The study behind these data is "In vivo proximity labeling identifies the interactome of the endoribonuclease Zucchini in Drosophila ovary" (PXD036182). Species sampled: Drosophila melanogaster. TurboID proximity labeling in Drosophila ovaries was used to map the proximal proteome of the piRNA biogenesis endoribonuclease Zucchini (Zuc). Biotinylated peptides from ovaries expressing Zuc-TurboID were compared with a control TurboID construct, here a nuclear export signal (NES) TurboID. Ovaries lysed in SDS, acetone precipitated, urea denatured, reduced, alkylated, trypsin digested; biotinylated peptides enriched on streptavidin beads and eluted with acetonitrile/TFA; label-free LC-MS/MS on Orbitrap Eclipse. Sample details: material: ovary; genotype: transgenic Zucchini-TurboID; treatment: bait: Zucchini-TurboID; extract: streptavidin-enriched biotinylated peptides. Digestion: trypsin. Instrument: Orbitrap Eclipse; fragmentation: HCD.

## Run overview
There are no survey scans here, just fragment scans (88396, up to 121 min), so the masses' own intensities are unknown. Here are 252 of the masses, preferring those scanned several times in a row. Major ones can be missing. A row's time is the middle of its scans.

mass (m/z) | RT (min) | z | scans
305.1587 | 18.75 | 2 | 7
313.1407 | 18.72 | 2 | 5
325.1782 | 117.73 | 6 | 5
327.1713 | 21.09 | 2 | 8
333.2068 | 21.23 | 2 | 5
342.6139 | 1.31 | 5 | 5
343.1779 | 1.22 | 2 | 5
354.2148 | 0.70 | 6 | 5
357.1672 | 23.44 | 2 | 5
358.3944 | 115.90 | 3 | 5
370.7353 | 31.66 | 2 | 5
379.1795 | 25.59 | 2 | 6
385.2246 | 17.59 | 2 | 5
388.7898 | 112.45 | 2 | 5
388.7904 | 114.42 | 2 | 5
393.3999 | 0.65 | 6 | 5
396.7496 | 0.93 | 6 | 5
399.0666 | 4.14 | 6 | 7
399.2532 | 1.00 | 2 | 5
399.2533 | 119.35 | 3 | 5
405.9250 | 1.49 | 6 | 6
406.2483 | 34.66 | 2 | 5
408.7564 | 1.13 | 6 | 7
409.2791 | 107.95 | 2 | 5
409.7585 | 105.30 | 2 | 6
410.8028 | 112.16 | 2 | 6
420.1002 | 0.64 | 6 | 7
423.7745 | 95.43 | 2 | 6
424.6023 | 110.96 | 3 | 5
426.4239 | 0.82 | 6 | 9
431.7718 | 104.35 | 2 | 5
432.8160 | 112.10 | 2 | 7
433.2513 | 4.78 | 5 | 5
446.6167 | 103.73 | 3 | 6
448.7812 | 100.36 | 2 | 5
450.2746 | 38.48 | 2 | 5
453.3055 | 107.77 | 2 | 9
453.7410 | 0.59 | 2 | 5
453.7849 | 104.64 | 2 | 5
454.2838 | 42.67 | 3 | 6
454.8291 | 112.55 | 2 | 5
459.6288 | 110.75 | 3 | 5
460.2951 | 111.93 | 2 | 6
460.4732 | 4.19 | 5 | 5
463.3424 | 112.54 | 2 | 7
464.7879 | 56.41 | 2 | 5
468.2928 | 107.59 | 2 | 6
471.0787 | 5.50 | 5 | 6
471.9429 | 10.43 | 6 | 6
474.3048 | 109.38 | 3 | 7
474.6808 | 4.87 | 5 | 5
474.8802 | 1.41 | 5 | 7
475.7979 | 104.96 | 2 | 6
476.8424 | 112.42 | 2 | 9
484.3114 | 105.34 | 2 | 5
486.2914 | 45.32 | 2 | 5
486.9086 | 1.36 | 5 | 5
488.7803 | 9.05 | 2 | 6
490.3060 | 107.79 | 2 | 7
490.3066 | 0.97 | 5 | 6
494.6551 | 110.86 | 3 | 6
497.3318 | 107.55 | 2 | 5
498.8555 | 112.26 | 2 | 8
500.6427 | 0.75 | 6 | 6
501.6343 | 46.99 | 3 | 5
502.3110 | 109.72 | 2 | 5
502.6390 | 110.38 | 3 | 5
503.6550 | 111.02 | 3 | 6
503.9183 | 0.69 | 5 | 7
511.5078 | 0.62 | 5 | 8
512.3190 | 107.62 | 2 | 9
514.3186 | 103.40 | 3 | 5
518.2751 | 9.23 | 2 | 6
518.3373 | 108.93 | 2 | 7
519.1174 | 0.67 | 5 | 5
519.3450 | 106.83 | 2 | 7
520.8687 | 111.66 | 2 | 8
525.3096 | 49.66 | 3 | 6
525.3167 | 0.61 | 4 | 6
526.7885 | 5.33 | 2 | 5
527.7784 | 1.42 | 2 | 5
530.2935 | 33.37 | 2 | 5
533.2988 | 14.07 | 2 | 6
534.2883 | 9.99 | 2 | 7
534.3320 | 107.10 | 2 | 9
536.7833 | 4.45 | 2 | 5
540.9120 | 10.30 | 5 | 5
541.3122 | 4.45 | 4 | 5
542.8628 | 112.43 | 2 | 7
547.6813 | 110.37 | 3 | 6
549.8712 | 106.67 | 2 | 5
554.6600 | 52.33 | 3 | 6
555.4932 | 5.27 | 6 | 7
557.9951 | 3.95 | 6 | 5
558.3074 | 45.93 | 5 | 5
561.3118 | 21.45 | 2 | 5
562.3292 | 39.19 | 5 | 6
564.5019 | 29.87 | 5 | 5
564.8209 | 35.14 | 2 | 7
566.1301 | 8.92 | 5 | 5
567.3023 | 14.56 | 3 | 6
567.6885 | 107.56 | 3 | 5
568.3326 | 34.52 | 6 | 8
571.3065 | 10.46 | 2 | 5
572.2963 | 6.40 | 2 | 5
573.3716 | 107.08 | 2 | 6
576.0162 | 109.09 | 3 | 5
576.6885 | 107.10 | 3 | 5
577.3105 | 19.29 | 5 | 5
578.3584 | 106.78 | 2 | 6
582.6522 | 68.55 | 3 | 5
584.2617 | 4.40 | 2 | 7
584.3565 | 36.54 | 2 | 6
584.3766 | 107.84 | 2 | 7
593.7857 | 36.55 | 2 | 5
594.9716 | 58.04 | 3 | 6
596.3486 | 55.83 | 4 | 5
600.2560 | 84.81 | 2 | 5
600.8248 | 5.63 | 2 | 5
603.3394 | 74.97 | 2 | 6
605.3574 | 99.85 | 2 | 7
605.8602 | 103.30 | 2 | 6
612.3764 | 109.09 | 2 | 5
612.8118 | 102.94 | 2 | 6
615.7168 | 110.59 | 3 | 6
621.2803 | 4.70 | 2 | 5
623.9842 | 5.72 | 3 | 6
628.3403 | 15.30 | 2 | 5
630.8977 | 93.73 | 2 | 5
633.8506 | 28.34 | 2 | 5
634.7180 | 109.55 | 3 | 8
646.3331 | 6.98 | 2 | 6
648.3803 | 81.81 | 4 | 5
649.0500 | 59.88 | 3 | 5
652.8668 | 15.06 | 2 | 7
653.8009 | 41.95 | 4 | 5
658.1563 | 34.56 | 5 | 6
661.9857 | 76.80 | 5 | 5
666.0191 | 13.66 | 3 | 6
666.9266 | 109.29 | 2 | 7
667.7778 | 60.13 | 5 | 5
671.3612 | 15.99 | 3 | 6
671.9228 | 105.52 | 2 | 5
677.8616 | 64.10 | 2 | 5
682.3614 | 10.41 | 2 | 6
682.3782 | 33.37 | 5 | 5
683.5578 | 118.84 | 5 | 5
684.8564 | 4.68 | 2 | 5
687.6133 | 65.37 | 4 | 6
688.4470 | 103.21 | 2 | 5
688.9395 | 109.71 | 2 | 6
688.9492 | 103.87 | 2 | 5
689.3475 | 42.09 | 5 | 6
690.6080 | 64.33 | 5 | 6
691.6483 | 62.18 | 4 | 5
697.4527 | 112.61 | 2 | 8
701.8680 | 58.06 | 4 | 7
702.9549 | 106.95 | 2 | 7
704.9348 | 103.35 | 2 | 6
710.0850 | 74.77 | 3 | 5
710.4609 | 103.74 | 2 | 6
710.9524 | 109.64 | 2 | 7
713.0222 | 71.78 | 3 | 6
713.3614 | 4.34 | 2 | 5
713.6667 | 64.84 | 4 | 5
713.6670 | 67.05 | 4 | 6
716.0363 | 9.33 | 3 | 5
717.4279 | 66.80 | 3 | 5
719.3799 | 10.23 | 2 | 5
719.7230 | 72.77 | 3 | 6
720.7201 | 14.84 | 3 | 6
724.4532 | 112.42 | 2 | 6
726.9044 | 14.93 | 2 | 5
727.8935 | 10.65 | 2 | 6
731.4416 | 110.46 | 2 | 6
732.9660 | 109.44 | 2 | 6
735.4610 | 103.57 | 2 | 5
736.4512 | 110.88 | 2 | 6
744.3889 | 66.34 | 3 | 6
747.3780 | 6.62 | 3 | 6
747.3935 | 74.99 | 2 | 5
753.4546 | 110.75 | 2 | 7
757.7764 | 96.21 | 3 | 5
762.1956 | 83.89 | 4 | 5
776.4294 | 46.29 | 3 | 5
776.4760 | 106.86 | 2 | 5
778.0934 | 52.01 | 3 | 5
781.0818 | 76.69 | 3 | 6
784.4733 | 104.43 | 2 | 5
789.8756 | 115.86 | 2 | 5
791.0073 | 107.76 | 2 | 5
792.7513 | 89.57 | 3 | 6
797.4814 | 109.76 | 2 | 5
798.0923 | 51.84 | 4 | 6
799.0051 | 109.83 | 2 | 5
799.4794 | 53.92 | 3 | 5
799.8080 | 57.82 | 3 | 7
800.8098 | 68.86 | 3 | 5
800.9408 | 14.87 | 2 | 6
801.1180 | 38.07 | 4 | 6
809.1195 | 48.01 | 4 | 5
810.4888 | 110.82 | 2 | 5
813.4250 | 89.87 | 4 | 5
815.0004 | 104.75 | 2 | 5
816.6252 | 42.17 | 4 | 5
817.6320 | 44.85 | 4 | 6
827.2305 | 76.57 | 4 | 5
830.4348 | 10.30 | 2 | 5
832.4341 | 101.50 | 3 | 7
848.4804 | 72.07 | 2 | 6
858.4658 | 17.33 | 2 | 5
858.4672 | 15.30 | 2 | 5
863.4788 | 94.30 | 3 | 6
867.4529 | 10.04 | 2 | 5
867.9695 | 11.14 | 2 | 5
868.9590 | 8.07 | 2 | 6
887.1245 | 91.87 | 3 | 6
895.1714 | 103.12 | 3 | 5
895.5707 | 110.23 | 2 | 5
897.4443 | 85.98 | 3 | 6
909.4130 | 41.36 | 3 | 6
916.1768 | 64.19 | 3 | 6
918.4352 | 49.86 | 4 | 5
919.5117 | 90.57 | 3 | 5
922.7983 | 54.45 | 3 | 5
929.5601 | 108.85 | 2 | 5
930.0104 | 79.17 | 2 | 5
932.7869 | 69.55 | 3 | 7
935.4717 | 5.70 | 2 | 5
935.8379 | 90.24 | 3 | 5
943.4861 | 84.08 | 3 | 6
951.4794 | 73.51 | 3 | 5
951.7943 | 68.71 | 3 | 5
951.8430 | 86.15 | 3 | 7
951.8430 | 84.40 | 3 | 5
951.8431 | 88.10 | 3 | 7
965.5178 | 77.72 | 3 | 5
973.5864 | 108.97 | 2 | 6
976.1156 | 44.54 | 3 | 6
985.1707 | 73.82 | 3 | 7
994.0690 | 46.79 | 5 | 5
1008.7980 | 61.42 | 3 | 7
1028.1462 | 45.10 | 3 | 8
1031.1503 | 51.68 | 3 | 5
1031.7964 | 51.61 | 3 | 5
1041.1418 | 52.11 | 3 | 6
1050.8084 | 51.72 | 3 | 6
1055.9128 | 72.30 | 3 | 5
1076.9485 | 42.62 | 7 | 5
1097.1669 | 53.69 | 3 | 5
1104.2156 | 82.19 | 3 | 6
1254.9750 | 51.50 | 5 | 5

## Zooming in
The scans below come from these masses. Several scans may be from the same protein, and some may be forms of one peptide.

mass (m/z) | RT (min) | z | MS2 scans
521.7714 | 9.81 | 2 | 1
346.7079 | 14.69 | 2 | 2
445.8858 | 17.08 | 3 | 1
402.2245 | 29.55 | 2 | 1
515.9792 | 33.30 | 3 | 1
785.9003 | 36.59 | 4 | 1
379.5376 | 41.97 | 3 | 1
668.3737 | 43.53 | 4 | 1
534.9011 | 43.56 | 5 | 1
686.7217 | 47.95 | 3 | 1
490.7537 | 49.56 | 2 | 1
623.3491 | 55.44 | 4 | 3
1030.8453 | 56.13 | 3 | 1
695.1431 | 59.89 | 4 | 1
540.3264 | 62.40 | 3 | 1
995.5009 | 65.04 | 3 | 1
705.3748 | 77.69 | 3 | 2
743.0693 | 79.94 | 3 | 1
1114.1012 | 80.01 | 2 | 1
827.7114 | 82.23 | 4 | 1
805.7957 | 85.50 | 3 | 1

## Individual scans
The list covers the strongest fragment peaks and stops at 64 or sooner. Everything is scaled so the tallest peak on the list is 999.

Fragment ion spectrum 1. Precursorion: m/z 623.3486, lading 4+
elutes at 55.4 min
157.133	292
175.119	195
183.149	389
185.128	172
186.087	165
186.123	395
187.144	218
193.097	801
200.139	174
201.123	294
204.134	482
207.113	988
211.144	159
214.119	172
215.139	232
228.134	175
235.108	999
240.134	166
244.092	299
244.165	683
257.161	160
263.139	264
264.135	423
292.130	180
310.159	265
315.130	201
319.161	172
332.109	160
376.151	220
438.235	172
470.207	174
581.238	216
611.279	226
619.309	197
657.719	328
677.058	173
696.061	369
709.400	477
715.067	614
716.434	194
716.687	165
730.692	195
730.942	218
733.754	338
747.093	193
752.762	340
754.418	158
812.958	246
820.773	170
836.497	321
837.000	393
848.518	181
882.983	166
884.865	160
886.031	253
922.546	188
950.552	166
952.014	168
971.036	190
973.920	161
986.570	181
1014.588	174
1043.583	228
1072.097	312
Shortlist: no confident match

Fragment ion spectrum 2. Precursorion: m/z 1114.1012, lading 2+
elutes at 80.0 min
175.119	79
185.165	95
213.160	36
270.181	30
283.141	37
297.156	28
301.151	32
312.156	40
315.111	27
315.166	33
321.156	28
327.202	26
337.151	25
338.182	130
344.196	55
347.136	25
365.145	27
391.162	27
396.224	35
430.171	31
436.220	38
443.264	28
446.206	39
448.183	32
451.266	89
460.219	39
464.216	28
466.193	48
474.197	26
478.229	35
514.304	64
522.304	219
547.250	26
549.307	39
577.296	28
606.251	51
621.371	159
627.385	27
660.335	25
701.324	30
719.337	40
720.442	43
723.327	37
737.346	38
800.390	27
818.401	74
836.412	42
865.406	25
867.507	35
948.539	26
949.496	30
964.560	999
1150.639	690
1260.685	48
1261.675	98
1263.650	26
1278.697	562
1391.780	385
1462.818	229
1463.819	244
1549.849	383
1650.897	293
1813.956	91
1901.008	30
Shortlist:
* IVGGSYTSALQWPFVVAIYR - almost certain
Source protein: Serine protease ndl (ndl, P98159)
Fragment ions:
175.119: y1
338.182: y2
451.266: y3
522.304: y4
621.371: y5
720.442: y6
867.507: y7
964.560: y8
1150.639: y9
1278.697: y10
1391.780: y11
1462.818: y12
1549.849: y13
1650.897: y14
1813.956: y15
1901.008: y16
213.160: b2
270.181: b3
327.202: b4
577.296: b6
836.412: b9
949.496: b10
321.156: y2-NH3
1261.675: y10-NH3
396.224: b5-H2O
660.335: b7-H2O
818.401: b9-H2O
185.165: a2
301.151: int(VGGS)
344.196: int(PFV)
365.145: int(GGSY)
443.264: int(PFVV)
514.304: int(PFVVA)
627.385: int(PFVVAI)
1463.819: y12 M+1

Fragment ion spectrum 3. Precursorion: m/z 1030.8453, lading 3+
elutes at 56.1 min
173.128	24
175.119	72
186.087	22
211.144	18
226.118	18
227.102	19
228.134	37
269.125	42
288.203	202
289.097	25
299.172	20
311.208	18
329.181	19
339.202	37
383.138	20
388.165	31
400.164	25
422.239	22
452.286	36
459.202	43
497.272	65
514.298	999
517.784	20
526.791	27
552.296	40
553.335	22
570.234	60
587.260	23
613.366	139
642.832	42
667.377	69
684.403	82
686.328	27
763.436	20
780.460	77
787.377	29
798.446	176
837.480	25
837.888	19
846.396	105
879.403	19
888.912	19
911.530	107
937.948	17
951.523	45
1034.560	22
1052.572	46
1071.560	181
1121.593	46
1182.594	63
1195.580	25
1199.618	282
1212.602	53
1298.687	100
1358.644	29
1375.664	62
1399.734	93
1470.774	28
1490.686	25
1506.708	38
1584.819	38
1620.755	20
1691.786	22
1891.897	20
Shortlist:
* LPAGLTNLGNTC[Carbamidomethyl]YMNATVQC[Carbamidomethyl]LNAVPELR - almost certain
Source protein: Ubiquitin carboxyl-terminal hydrolase (Usp14, Q9VKZ8)
Fragment ions:
175.119: y1
288.203: y2
514.298: y4
613.366: y5
684.403: y6
798.446: y7
911.530: y8
1071.560: y9
1199.618: y10
1298.687: y11
1399.734: y12
1470.774: y13
1584.819: y14
211.144: b2
339.202: b4
452.286: b5
553.335: b6
667.377: b7
780.460: b8
837.480: b9
951.523: b10
1052.572: b11
1212.602: b12
1375.664: b13
1506.708: b14
1620.755: b15
1691.786: b16
1891.897: b18
497.272: y4-NH3
1182.594: y10-NH3
763.436: b8-NH3
1034.560: b11-H2O
1195.580: b12-NH3
1358.644: b13-NH3
311.208: a4
186.087: int(NA)
226.118: int(PAG)
227.102: int(PE)
228.134: int(NL)
289.097: int(QC[Carbamidomethyl])
299.172: int(LNA)
329.181: int(LTN)
388.165: int(VQC[Carbamidomethyl])
459.202: int(C[Carbamidomethyl]LNA)

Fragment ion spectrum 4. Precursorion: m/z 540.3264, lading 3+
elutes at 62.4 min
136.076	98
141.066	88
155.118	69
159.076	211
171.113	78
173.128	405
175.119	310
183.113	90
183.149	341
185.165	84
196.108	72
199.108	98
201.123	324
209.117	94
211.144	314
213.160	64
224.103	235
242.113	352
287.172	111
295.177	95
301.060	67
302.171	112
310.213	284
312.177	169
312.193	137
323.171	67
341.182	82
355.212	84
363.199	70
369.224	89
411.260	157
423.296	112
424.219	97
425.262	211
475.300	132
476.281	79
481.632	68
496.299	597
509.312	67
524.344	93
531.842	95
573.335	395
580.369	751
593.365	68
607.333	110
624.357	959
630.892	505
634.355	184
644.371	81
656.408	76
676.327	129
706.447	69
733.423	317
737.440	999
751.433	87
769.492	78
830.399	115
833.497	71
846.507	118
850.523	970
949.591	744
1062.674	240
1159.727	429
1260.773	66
Shortlist:
* GTTVTPIVLLQALHR - almost certain
Source protein: Ubiquitin carboxyl-terminal hydrolase (Usp14, Q9VKZ8)
Fragment ions:
175.119: y1
312.177: y2
425.262: y3
496.299: y4
624.357: y5
737.440: y6
369.224: y6(2+)
850.523: y7
949.591: y8
475.300: y8(2+)
1062.674: y9
531.842: y9(2+)
1159.727: y10
580.369: y10(2+)
1260.773: y11
630.892: y11(2+)
159.076: b2
607.333: y5-NH3
833.497: y7-NH3
141.066: b2-H2O
242.113: b3-H2O
341.182: b4-H2O
751.433: b8-H2O
171.113: int(TP-CO)
173.128: int(TV-CO)
183.113: int(TV-H2O)
183.149: int(PI-CO)
185.165: int(IV-CO)
199.108: int(TP)
201.123: int(TV)
211.144: int(PI)
213.160: int(IV)
302.171: int(TTV)
310.213: int(PIV)
312.193: int(TPI)
411.260: int(VTPI)
423.296: int(PIVL)

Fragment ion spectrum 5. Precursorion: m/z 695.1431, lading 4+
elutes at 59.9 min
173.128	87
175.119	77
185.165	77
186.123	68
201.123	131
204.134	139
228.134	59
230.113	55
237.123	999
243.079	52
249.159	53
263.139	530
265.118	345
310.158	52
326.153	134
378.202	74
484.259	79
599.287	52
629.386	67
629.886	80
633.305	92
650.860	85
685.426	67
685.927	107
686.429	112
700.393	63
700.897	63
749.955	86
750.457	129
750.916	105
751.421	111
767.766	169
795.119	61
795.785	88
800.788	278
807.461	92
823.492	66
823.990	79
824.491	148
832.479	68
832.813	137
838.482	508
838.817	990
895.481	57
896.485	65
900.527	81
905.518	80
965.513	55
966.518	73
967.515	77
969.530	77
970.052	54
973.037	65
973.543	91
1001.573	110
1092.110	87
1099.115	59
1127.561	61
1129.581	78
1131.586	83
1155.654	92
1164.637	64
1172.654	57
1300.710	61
Shortlist:
* TYLVSRLPAYLTVQFVRFQYKGK - almost certain
Source protein: Ubiquitin carboxyl-terminal hydrolase (Usp14, Q9VKZ8)
Fragment ions:
204.134: y2
1172.654: y9
1300.710: y10
650.860: y10(2+)
700.393: y11(2+)
750.916: y12(2+)
807.461: y13(2+)
973.037: y16(2+)
767.766: y19(3+)
800.788: y20(3+)
838.482: y21(3+)
265.118: b2
378.202: b3
1001.573: b9
1164.637: b10
186.123: y2-H2O
1099.115: y18-NH3(2+)
237.123: a2
700.897: y11(2+) M+1
751.421: y12(2+) M+1
838.817: y21(3+) M+1
973.543: y16(2+) M+1

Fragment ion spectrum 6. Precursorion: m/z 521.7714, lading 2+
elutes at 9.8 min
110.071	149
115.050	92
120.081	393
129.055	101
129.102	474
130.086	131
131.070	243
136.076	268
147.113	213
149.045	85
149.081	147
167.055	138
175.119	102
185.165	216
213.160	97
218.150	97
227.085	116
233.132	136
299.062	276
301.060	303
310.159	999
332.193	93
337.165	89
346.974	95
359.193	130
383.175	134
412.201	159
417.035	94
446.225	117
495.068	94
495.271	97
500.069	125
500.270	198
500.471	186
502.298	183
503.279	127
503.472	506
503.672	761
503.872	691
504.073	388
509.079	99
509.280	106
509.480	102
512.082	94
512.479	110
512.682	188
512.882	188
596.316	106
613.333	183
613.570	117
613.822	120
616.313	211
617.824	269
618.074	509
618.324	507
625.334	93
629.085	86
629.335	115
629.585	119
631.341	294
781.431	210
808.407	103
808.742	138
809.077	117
Shortlist:
* GK[Biotin]EGINAK - about even
Source protein: Ubiquitin carboxyl-terminal hydrolase (Usp14, Q9VKZ8), if the peptide is right
Fragment ions:
147.113: y1
218.150: y2
332.193: y3
502.298: y5
631.341: y6
412.201: b2
129.102: y1-H2O
130.086: y1-NH3
613.333: y6-H2O

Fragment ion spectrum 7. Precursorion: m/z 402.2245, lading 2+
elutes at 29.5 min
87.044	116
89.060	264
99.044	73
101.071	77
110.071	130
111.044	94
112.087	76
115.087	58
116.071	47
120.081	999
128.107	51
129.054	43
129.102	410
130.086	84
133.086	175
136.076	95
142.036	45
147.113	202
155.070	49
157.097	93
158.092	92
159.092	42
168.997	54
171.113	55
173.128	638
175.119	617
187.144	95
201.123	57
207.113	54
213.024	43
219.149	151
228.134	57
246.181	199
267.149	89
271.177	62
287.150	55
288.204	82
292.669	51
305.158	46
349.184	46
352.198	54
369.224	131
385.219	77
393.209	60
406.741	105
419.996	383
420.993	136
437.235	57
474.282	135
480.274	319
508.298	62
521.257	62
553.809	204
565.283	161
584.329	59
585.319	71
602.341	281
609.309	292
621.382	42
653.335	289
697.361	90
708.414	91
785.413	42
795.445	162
Shortlist: no peptide assigned

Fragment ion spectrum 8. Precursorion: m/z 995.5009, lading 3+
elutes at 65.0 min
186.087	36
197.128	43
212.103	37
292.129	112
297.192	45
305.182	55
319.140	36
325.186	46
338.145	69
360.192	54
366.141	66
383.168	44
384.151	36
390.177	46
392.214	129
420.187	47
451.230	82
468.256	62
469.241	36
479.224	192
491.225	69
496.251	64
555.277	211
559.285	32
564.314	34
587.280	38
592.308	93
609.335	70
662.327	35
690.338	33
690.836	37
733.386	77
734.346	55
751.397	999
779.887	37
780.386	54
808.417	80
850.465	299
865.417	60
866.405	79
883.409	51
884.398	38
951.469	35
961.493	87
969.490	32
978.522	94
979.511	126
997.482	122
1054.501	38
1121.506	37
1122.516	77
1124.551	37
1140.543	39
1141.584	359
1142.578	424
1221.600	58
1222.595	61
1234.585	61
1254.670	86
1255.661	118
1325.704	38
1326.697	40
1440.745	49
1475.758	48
Shortlist: unknown

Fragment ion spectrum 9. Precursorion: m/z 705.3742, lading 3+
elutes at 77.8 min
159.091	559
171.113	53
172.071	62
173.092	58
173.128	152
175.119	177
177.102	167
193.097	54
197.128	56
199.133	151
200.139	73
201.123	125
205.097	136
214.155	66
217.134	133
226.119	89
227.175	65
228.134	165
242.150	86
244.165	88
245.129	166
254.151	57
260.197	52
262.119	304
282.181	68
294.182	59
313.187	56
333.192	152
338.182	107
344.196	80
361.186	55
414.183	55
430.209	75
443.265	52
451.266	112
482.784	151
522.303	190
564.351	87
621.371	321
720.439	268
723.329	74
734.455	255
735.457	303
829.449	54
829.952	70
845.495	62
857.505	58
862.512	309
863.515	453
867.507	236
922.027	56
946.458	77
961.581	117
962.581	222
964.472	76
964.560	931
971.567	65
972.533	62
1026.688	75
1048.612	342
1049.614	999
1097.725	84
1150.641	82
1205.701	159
Relative to scan 2, the neutral mass is about 113.09 Da lighter. Shared peaks include that scan's y2, y3, y4, y5, y6, y7, y8 and y9. Moved by the same mass: that scan's b9 to 723.329 (b8 here).
Shortlist:
* VGGSYTSALQWPFVVAIYR - almost certain
Source protein: Serine protease ndl (ndl, P98159)
Fragment ions:
175.119: y1
338.182: y2
451.266: y3
522.303: y4
621.371: y5
720.439: y6
867.507: y7
964.560: y8
482.784: y8(2+)
1150.641: y9
723.329: b8
964.472: b10
946.458: b10-H2O
313.187: int(ALQ)
344.196: int(PFV)
443.265: int(PFVV)
159.091: imm W

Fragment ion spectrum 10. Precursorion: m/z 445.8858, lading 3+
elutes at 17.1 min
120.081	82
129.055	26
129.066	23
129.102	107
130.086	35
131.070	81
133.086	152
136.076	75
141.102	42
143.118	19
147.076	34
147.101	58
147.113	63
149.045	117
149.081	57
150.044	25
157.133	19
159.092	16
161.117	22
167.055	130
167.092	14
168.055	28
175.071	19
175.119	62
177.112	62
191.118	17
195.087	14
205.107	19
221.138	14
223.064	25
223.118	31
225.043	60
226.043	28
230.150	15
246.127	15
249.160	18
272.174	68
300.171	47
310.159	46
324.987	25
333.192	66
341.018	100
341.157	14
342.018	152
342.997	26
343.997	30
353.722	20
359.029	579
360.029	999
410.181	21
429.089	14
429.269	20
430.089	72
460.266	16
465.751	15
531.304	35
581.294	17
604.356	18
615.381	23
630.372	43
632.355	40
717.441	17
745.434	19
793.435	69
Shortlist:
* SSSSGHYVAWVR - highly likely
Source protein: Ubiquitin carboxyl-terminal hydrolase (Usp14, Q9VKZ8)
Fragment ions:
175.119: y1
460.266: y3
531.304: y4
630.372: y5
793.435: y6
465.751: y7(2+)
581.294: y10(2+)
175.071: b2
147.076: a2
136.076: imm Y
159.092: imm W

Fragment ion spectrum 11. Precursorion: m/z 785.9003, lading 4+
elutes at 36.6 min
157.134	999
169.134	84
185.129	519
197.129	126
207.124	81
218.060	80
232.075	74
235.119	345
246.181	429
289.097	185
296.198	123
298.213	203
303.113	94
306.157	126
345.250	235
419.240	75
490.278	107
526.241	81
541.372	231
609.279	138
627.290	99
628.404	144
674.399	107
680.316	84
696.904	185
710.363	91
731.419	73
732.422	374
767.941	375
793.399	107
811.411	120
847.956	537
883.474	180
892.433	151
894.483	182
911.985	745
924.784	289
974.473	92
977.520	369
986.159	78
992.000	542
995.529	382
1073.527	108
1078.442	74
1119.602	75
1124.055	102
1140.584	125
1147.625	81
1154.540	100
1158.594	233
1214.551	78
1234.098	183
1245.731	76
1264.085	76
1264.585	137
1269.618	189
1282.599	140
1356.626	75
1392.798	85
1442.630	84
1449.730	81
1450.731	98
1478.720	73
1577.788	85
Shortlist:
* AIIAPHAGYTYC[Carbamidomethyl]GAC[Carbamidomethyl]AAFAYRQVSPVVVK - almost certain
Source protein: Protein MEMO1 (dMEMO, Q9VG04)
Fragment ions:
246.181: y2
345.250: y3
541.372: y5
628.404: y6
1245.731: y11
1392.798: y12
696.904: y12(2+)
732.422: y13(2+)
767.941: y14(2+)
847.956: y15(2+)
883.474: y16(2+)
911.985: y17(2+)
992.000: y18(2+)
1073.527: y19(2+)
1124.055: y20(2+)
1234.098: y22(2+)
1269.618: y23(2+)
892.433: y24(3+)
924.784: y25(3+)
1478.720: y27(2+)
986.159: y27(3+)
185.129: b2
298.213: b3
674.399: b7
731.419: b8
894.483: b9
995.529: b10
1158.594: b11
977.520: b10-H2O
1140.584: b11-H2O
157.134: a2
169.134: int(PV-CO)
197.129: int(PV)
207.124: int(PH-CO)
218.060: int(C[Carbamidomethyl]G)
232.075: int(AC[Carbamidomethyl])
235.119: int(PH)
289.097: int(C[Carbamidomethyl]GA)
296.198: int(PVV)
303.113: int(AC[Carbamidomethyl]A)
306.157: int(APH)
419.240: int(IAPH)
526.241: int(PHAGY)
627.290: int(PHAGYT)

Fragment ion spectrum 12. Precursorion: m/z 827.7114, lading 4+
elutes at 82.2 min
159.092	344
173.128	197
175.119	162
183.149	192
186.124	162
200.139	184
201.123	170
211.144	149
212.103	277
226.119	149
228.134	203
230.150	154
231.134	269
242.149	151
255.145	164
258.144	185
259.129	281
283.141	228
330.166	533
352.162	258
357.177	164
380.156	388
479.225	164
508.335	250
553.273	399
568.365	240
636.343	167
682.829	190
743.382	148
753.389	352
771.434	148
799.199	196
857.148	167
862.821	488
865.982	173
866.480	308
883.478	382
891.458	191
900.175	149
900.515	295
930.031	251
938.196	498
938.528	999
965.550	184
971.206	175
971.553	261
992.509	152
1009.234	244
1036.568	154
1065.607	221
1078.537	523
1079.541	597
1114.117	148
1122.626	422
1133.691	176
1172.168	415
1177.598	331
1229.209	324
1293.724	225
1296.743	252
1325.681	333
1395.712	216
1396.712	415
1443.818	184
Shortlist:
* GGPANVNLELVNSLAKQIQTVRLQFSQLNR - highly likely
Source protein: Nucleosome-remodeling factor subunit NURF301 (E(bx), Q9W0T1)
Fragment ions:
175.119: y1
865.982: y14(2+)
930.031: y15(2+)
965.550: y16(2+)
1065.607: y18(2+)
1122.626: y19(2+)
1172.168: y20(2+)
900.175: y23(3+)
938.196: y24(3+)
971.206: y25(3+)
1009.234: y26(3+)
799.199: y28(4+)
212.103: b3
283.141: b4
1114.117: y19-NH3(2+)
380.156: b5-NH3
479.225: b6-NH3
255.145: a4
226.119: int(GPA)
357.177: int(NLE)
866.480: y14(2+) M+1
900.515: y23(3+) M+1
938.528: y24(3+) M+1

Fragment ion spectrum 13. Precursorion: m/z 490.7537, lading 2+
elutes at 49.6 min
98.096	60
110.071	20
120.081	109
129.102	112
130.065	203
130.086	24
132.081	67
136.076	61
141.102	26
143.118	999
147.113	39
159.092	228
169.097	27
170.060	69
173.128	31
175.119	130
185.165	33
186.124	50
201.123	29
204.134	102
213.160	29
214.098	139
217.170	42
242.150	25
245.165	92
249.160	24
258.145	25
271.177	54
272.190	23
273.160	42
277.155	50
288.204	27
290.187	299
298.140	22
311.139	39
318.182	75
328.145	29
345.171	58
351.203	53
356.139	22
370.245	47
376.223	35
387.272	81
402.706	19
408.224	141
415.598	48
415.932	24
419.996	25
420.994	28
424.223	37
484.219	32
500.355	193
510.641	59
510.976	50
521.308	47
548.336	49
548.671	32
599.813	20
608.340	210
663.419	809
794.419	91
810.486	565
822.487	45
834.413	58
Shortlist:
* WWSIGFGK - almost certain
Source protein: Serine protease ndl (ndl, P98159)
Fragment ions:
147.113: y1
204.134: y2
351.203: y3
408.224: y4
521.308: y5
608.340: y6
794.419: y7
129.102: y1-H2O
130.086: y1-NH3
186.124: y2-H2O
345.171: a2
120.081: imm F
159.092: imm W

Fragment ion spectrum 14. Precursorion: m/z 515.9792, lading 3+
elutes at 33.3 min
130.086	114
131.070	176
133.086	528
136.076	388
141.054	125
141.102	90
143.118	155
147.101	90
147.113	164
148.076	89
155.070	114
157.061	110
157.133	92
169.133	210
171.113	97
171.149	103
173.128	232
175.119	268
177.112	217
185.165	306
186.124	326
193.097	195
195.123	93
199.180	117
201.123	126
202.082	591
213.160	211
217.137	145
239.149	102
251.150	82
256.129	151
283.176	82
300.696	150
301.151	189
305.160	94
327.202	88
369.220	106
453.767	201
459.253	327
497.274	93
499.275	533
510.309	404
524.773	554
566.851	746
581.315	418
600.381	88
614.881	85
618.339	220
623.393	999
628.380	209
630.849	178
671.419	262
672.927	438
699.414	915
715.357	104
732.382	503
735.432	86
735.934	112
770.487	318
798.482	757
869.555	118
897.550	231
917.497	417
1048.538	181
Shortlist:
* SNVLLLHLERPVR - almost certain
Source protein: Serine protease ndl (ndl, P98159)
Fragment ions:
175.119: y1
186.124: y3(2+)
453.767: y7(2+)
510.309: y8(2+)
566.851: y9(2+)
623.393: y10(2+)
672.927: y11(2+)
202.082: b2
301.151: b3
614.881: y10-NH3(2+)
327.202: int(NVL)

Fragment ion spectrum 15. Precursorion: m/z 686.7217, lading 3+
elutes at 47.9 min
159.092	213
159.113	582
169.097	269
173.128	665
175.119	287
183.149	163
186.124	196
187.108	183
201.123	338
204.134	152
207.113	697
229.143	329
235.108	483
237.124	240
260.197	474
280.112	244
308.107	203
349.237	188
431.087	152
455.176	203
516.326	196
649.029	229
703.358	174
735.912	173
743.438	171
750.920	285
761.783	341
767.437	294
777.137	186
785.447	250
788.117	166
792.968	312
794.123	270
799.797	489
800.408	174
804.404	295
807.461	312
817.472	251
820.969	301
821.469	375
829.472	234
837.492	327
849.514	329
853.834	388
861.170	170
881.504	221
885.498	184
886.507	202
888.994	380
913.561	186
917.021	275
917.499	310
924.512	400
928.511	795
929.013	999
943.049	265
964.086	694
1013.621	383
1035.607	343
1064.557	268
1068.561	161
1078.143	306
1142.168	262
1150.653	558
Compared with scan 5, the neutral mass is about 719.40 Da lighter. Shared peaks include that scan's y2, y12(2+) and y13(2+).
Shortlist:
* LPAYLTVQFVRFQYKGK - highly likely
Source protein: Ubiquitin carboxyl-terminal hydrolase (Usp14, Q9VKZ8)
Fragment ions:
204.134: y2
750.920: y12(2+)
807.461: y13(2+)
888.994: y14(2+)
924.512: y15(2+)
649.029: y16(3+)
886.507: b8
186.124: y2-H2O
187.108: y2-NH3
183.149: a2

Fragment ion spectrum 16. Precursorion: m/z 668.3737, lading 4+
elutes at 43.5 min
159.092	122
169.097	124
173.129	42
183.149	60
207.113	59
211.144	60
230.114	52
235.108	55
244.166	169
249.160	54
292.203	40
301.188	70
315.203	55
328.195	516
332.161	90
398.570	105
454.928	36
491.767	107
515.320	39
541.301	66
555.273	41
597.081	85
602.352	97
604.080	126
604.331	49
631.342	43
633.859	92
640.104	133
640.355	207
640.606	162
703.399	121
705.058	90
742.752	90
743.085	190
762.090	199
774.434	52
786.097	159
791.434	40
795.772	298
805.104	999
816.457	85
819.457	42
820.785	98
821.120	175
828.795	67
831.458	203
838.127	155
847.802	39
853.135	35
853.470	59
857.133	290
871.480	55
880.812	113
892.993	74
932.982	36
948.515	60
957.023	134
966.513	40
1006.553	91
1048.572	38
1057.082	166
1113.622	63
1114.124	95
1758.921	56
Relative to scan 15, this peptide measures about 612.32 Da heavier. Moved by the same mass, divided by the ion's charge: that scan's y2 to 816.457 (y8 here), y12(2+) to 1057.082 (y18(2+) here), y16(3+) to 853.135 (y22(3+) here).
Shortlist:
* LPAYLTVQFVRFQYKGKEGINAK - highly likely
Source protein: Ubiquitin carboxyl-terminal hydrolase (Usp14, Q9VKZ8)
Fragment ions:
631.342: y6
816.457: y8
819.457: y14(2+)
892.993: y15(2+)
957.023: y16(2+)
1006.553: y17(2+)
1057.082: y18(2+)
705.058: y18(3+)
820.785: y21(3+)
853.135: y22(3+)
640.104: y22(4+)
211.144: b2
948.515: y16-NH3(2+)
1048.572: y18-NH3(2+)
183.149: a2
640.355: y22(4+) M+1
640.606: y22(4+) M+2
821.120: y21(3+) M+1
853.470: y22(3+) M+1

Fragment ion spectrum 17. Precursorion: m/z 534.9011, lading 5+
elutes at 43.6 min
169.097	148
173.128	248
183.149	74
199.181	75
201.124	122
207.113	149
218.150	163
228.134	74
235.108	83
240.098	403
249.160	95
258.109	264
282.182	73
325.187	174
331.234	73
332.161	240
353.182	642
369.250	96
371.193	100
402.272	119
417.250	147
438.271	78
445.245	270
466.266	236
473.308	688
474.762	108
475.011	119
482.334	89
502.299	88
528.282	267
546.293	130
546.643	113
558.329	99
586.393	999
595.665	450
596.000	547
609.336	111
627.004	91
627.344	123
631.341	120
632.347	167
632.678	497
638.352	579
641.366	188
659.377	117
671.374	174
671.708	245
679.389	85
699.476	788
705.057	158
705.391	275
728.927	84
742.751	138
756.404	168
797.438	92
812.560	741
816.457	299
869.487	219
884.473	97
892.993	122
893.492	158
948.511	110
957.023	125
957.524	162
Same neutral mass as scan 16, at another charge and at about the same time. Recurring here: scan 16's y6, y8, y15(2+), y16(2+) and y18(3+).
Shortlist:
* LPAYLTVQFVRFQYKGKEGINAK - almost certain
Source protein: Ubiquitin carboxyl-terminal hydrolase (Usp14, Q9VKZ8)
Fragment ions:
218.150: y2
502.299: y5
631.341: y6
816.457: y8
546.643: y14(3+)
892.993: y15(2+)
595.665: y15(3+)
957.023: y16(2+)
638.352: y16(3+)
671.374: y17(3+)
705.057: y18(3+)
282.182: b3
445.245: b4
558.329: b5
659.377: b6
201.124: y2-NH3
609.336: y11-H2O(2+)
884.473: y15-NH3(2+)
948.511: y16-NH3(2+)
641.366: b6-H2O
183.149: a2
417.250: a4
332.161: int(PAY)
546.293: int(PAYLT)
596.000: y15(3+) M+1
671.708: y17(3+) M+1
705.391: y18(3+) M+1
893.492: y15(2+) M+1
957.524: y16(2+) M+1
Another precursor seems to contribute: EQLLIAAIAK, charge 2, m/z 535.33; its peaks: b2 258.109, y3 331.234, b3 371.193, y4 402.272, y5 473.308, y6 586.393, y7 699.476, y8 812.560

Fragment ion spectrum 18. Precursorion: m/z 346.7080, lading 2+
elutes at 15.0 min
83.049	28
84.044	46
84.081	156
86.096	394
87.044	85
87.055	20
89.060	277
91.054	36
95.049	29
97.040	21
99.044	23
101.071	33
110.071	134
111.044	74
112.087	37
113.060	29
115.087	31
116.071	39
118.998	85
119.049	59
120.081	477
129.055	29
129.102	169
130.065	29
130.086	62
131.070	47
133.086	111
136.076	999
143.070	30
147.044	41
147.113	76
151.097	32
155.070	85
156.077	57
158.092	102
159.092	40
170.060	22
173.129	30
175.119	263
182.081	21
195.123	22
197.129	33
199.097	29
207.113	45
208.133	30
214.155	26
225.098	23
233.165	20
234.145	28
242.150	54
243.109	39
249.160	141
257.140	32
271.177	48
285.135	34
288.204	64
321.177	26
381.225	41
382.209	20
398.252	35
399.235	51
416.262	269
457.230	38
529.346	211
Shortlist: no confident match

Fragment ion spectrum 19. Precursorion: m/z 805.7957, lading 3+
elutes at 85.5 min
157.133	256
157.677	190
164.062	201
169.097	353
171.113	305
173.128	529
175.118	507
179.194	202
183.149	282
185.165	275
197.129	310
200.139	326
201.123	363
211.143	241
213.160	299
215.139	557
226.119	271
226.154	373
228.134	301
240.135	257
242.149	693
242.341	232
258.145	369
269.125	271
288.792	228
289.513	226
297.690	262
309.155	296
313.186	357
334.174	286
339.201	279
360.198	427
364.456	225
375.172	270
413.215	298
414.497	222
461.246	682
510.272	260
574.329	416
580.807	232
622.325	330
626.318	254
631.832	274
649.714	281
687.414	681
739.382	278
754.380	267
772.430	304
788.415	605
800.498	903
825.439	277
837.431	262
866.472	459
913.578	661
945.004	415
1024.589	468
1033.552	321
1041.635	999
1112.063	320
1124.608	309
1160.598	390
Shortlist:
* SNATPHLTPLQTLQLLLLTGQR - highly likely
Source protein: RH40246p (Dmel\CG5612, Q8SXF2)
Fragment ions:
175.118: y1
360.198: y3
461.246: y4
574.329: y5
687.414: y6
800.498: y7
913.578: y8
1041.635: y9
1160.598: b11
580.807: b11(2+)
622.325: b12-H2O(2+)
339.201: int(PLQ)

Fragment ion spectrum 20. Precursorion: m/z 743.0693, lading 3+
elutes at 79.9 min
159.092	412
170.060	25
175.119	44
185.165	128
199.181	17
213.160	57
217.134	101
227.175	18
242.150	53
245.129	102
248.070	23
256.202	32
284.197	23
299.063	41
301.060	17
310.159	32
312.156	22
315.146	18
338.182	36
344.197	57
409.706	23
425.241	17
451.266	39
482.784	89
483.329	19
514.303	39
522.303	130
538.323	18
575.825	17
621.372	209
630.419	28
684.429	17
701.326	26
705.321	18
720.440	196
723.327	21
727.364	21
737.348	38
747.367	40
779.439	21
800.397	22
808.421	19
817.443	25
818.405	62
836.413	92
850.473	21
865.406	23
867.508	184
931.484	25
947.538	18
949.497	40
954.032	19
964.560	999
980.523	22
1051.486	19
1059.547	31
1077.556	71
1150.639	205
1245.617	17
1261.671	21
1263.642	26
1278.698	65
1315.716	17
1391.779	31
Same neutral mass as scan 2, at another charge and at about the same time. Shared peaks include scan 2's y4, y5, y6, y7, y8, y9, y10 and y11.
Shortlist:
* IVGGSYTSALQWPFVVAIYR - almost certain
Source protein: Serine protease ndl (ndl, P98159)
Fragment ions:
175.119: y1
338.182: y2
451.266: y3
522.303: y4
621.372: y5
720.440: y6
867.508: y7
964.560: y8
482.784: y8(2+)
1150.639: y9
575.825: y9(2+)
1278.698: y10
1391.779: y11
213.160: b2
836.413: b9
949.497: b10
1077.556: b11
1263.642: b12
947.538: y8-NH3
1261.671: y10-NH3
817.443: y14-NH3(2+)
747.367: b8-H2O
818.405: b9-H2O
931.484: b10-H2O
1059.547: b11-H2O
1245.617: b12-H2O
185.165: a2
808.421: a9
217.134: int(PF-CO)
242.150: int(LQ)
245.129: int(PF)
284.197: int(VAI)
315.146: int(QW)
344.197: int(PFV)
514.303: int(PFVVA)
159.092: imm W

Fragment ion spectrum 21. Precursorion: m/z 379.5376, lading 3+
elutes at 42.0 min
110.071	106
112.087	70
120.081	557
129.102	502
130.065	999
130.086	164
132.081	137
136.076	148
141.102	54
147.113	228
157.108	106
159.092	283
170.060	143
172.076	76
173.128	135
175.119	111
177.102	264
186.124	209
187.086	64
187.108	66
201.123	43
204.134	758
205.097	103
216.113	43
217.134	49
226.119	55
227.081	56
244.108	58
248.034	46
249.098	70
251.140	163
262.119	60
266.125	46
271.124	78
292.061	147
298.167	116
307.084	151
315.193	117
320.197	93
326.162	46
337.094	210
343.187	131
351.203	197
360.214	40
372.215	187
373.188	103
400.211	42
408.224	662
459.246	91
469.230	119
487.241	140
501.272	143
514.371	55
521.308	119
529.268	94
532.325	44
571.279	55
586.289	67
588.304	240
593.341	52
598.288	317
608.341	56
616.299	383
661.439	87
Compared with scan 13, this peptide measures about 156.10 Da heavier. Recurring here: that scan's y1, y2, y3, y4, y5 and y6.
Shortlist:
* RWWSIGFGK - almost certain
Source protein: Serine protease ndl (ndl, P98159)
Fragment ions:
147.113: y1
204.134: y2
351.203: y3
408.224: y4
521.308: y5
608.341: y6
343.187: b2
529.268: b3
616.299: b4
129.102: y1-H2O
130.086: y1-NH3
186.124: y2-H2O
187.108: y2-NH3
326.162: b2-NH3
598.288: b4-H2O
487.241: b8-NH3(2+)
315.193: a2
501.272: a3
588.304: a4
173.128: int(SI-CO)
177.102: int(GF-CO)
201.123: int(SI)
205.097: int(GF)
262.119: int(GFG)
112.087: imm R-NH3
120.081: imm F
159.092: imm W

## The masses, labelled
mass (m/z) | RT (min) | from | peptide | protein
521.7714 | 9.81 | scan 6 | GK[Biotin]EGINAK (only a guess) | Usp14, if the peptide is right
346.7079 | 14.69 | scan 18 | unlabelled | -
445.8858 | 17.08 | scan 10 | SSSSGHYVAWVR | Usp14
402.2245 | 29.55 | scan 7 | unlabelled | -
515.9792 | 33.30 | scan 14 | SNVLLLHLERPVR | ndl
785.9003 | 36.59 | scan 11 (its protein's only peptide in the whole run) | AIIAPHAGYTYC[Carbamidomethyl]GAC[Carbamidomethyl]AAFAYRQVSPVVVK | dMEMO (rests on one peptide)
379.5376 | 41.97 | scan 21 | RWWSIGFGK | ndl
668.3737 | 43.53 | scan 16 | LPAYLTVQFVRFQYKGKEGINAK | Usp14
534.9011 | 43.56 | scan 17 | LPAYLTVQFVRFQYKGKEGINAK | Usp14
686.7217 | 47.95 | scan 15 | LPAYLTVQFVRFQYKGK | Usp14
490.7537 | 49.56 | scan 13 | WWSIGFGK | ndl
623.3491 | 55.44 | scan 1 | unlabelled | -
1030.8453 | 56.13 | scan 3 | LPAGLTNLGNTC[Carbamidomethyl]YMNATVQC[Carbamidomethyl]LNAVPELR | Usp14
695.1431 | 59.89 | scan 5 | TYLVSRLPAYLTVQFVRFQYKGK | Usp14
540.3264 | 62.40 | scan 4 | GTTVTPIVLLQALHR | Usp14
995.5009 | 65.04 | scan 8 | unlabelled | -
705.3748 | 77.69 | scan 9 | VGGSYTSALQWPFVVAIYR | ndl
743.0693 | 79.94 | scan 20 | IVGGSYTSALQWPFVVAIYR | ndl
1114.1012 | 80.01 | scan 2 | IVGGSYTSALQWPFVVAIYR | ndl
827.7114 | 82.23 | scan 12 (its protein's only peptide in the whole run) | GGPANVNLELVNSLAKQIQTVRLQFSQLNR | E(bx) (rests on one peptide)
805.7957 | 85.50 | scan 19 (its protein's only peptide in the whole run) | SNATPHLTPLQTLQLLLLTGQR | RH40246p (Q8SXF2) (rests on one peptide)

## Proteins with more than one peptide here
- Scans 2, 9, 13, 14, 20 and 21: 5 peptides of Serine protease ndl (ndl, P98159). These scans cover residues 19-27, 1145-1164 and 2115-2127 of its 2616 residues.
- Scans 3, 4, 5, 10, 15, 16 and 17: 6 peptides of Ubiquitin carboxyl-terminal hydrolase (Usp14, Q9VKZ8). These scans cover residues 102-129, 163-177, 301-329 and 417-428 of its 475 residues. Scan 6 may belong here too.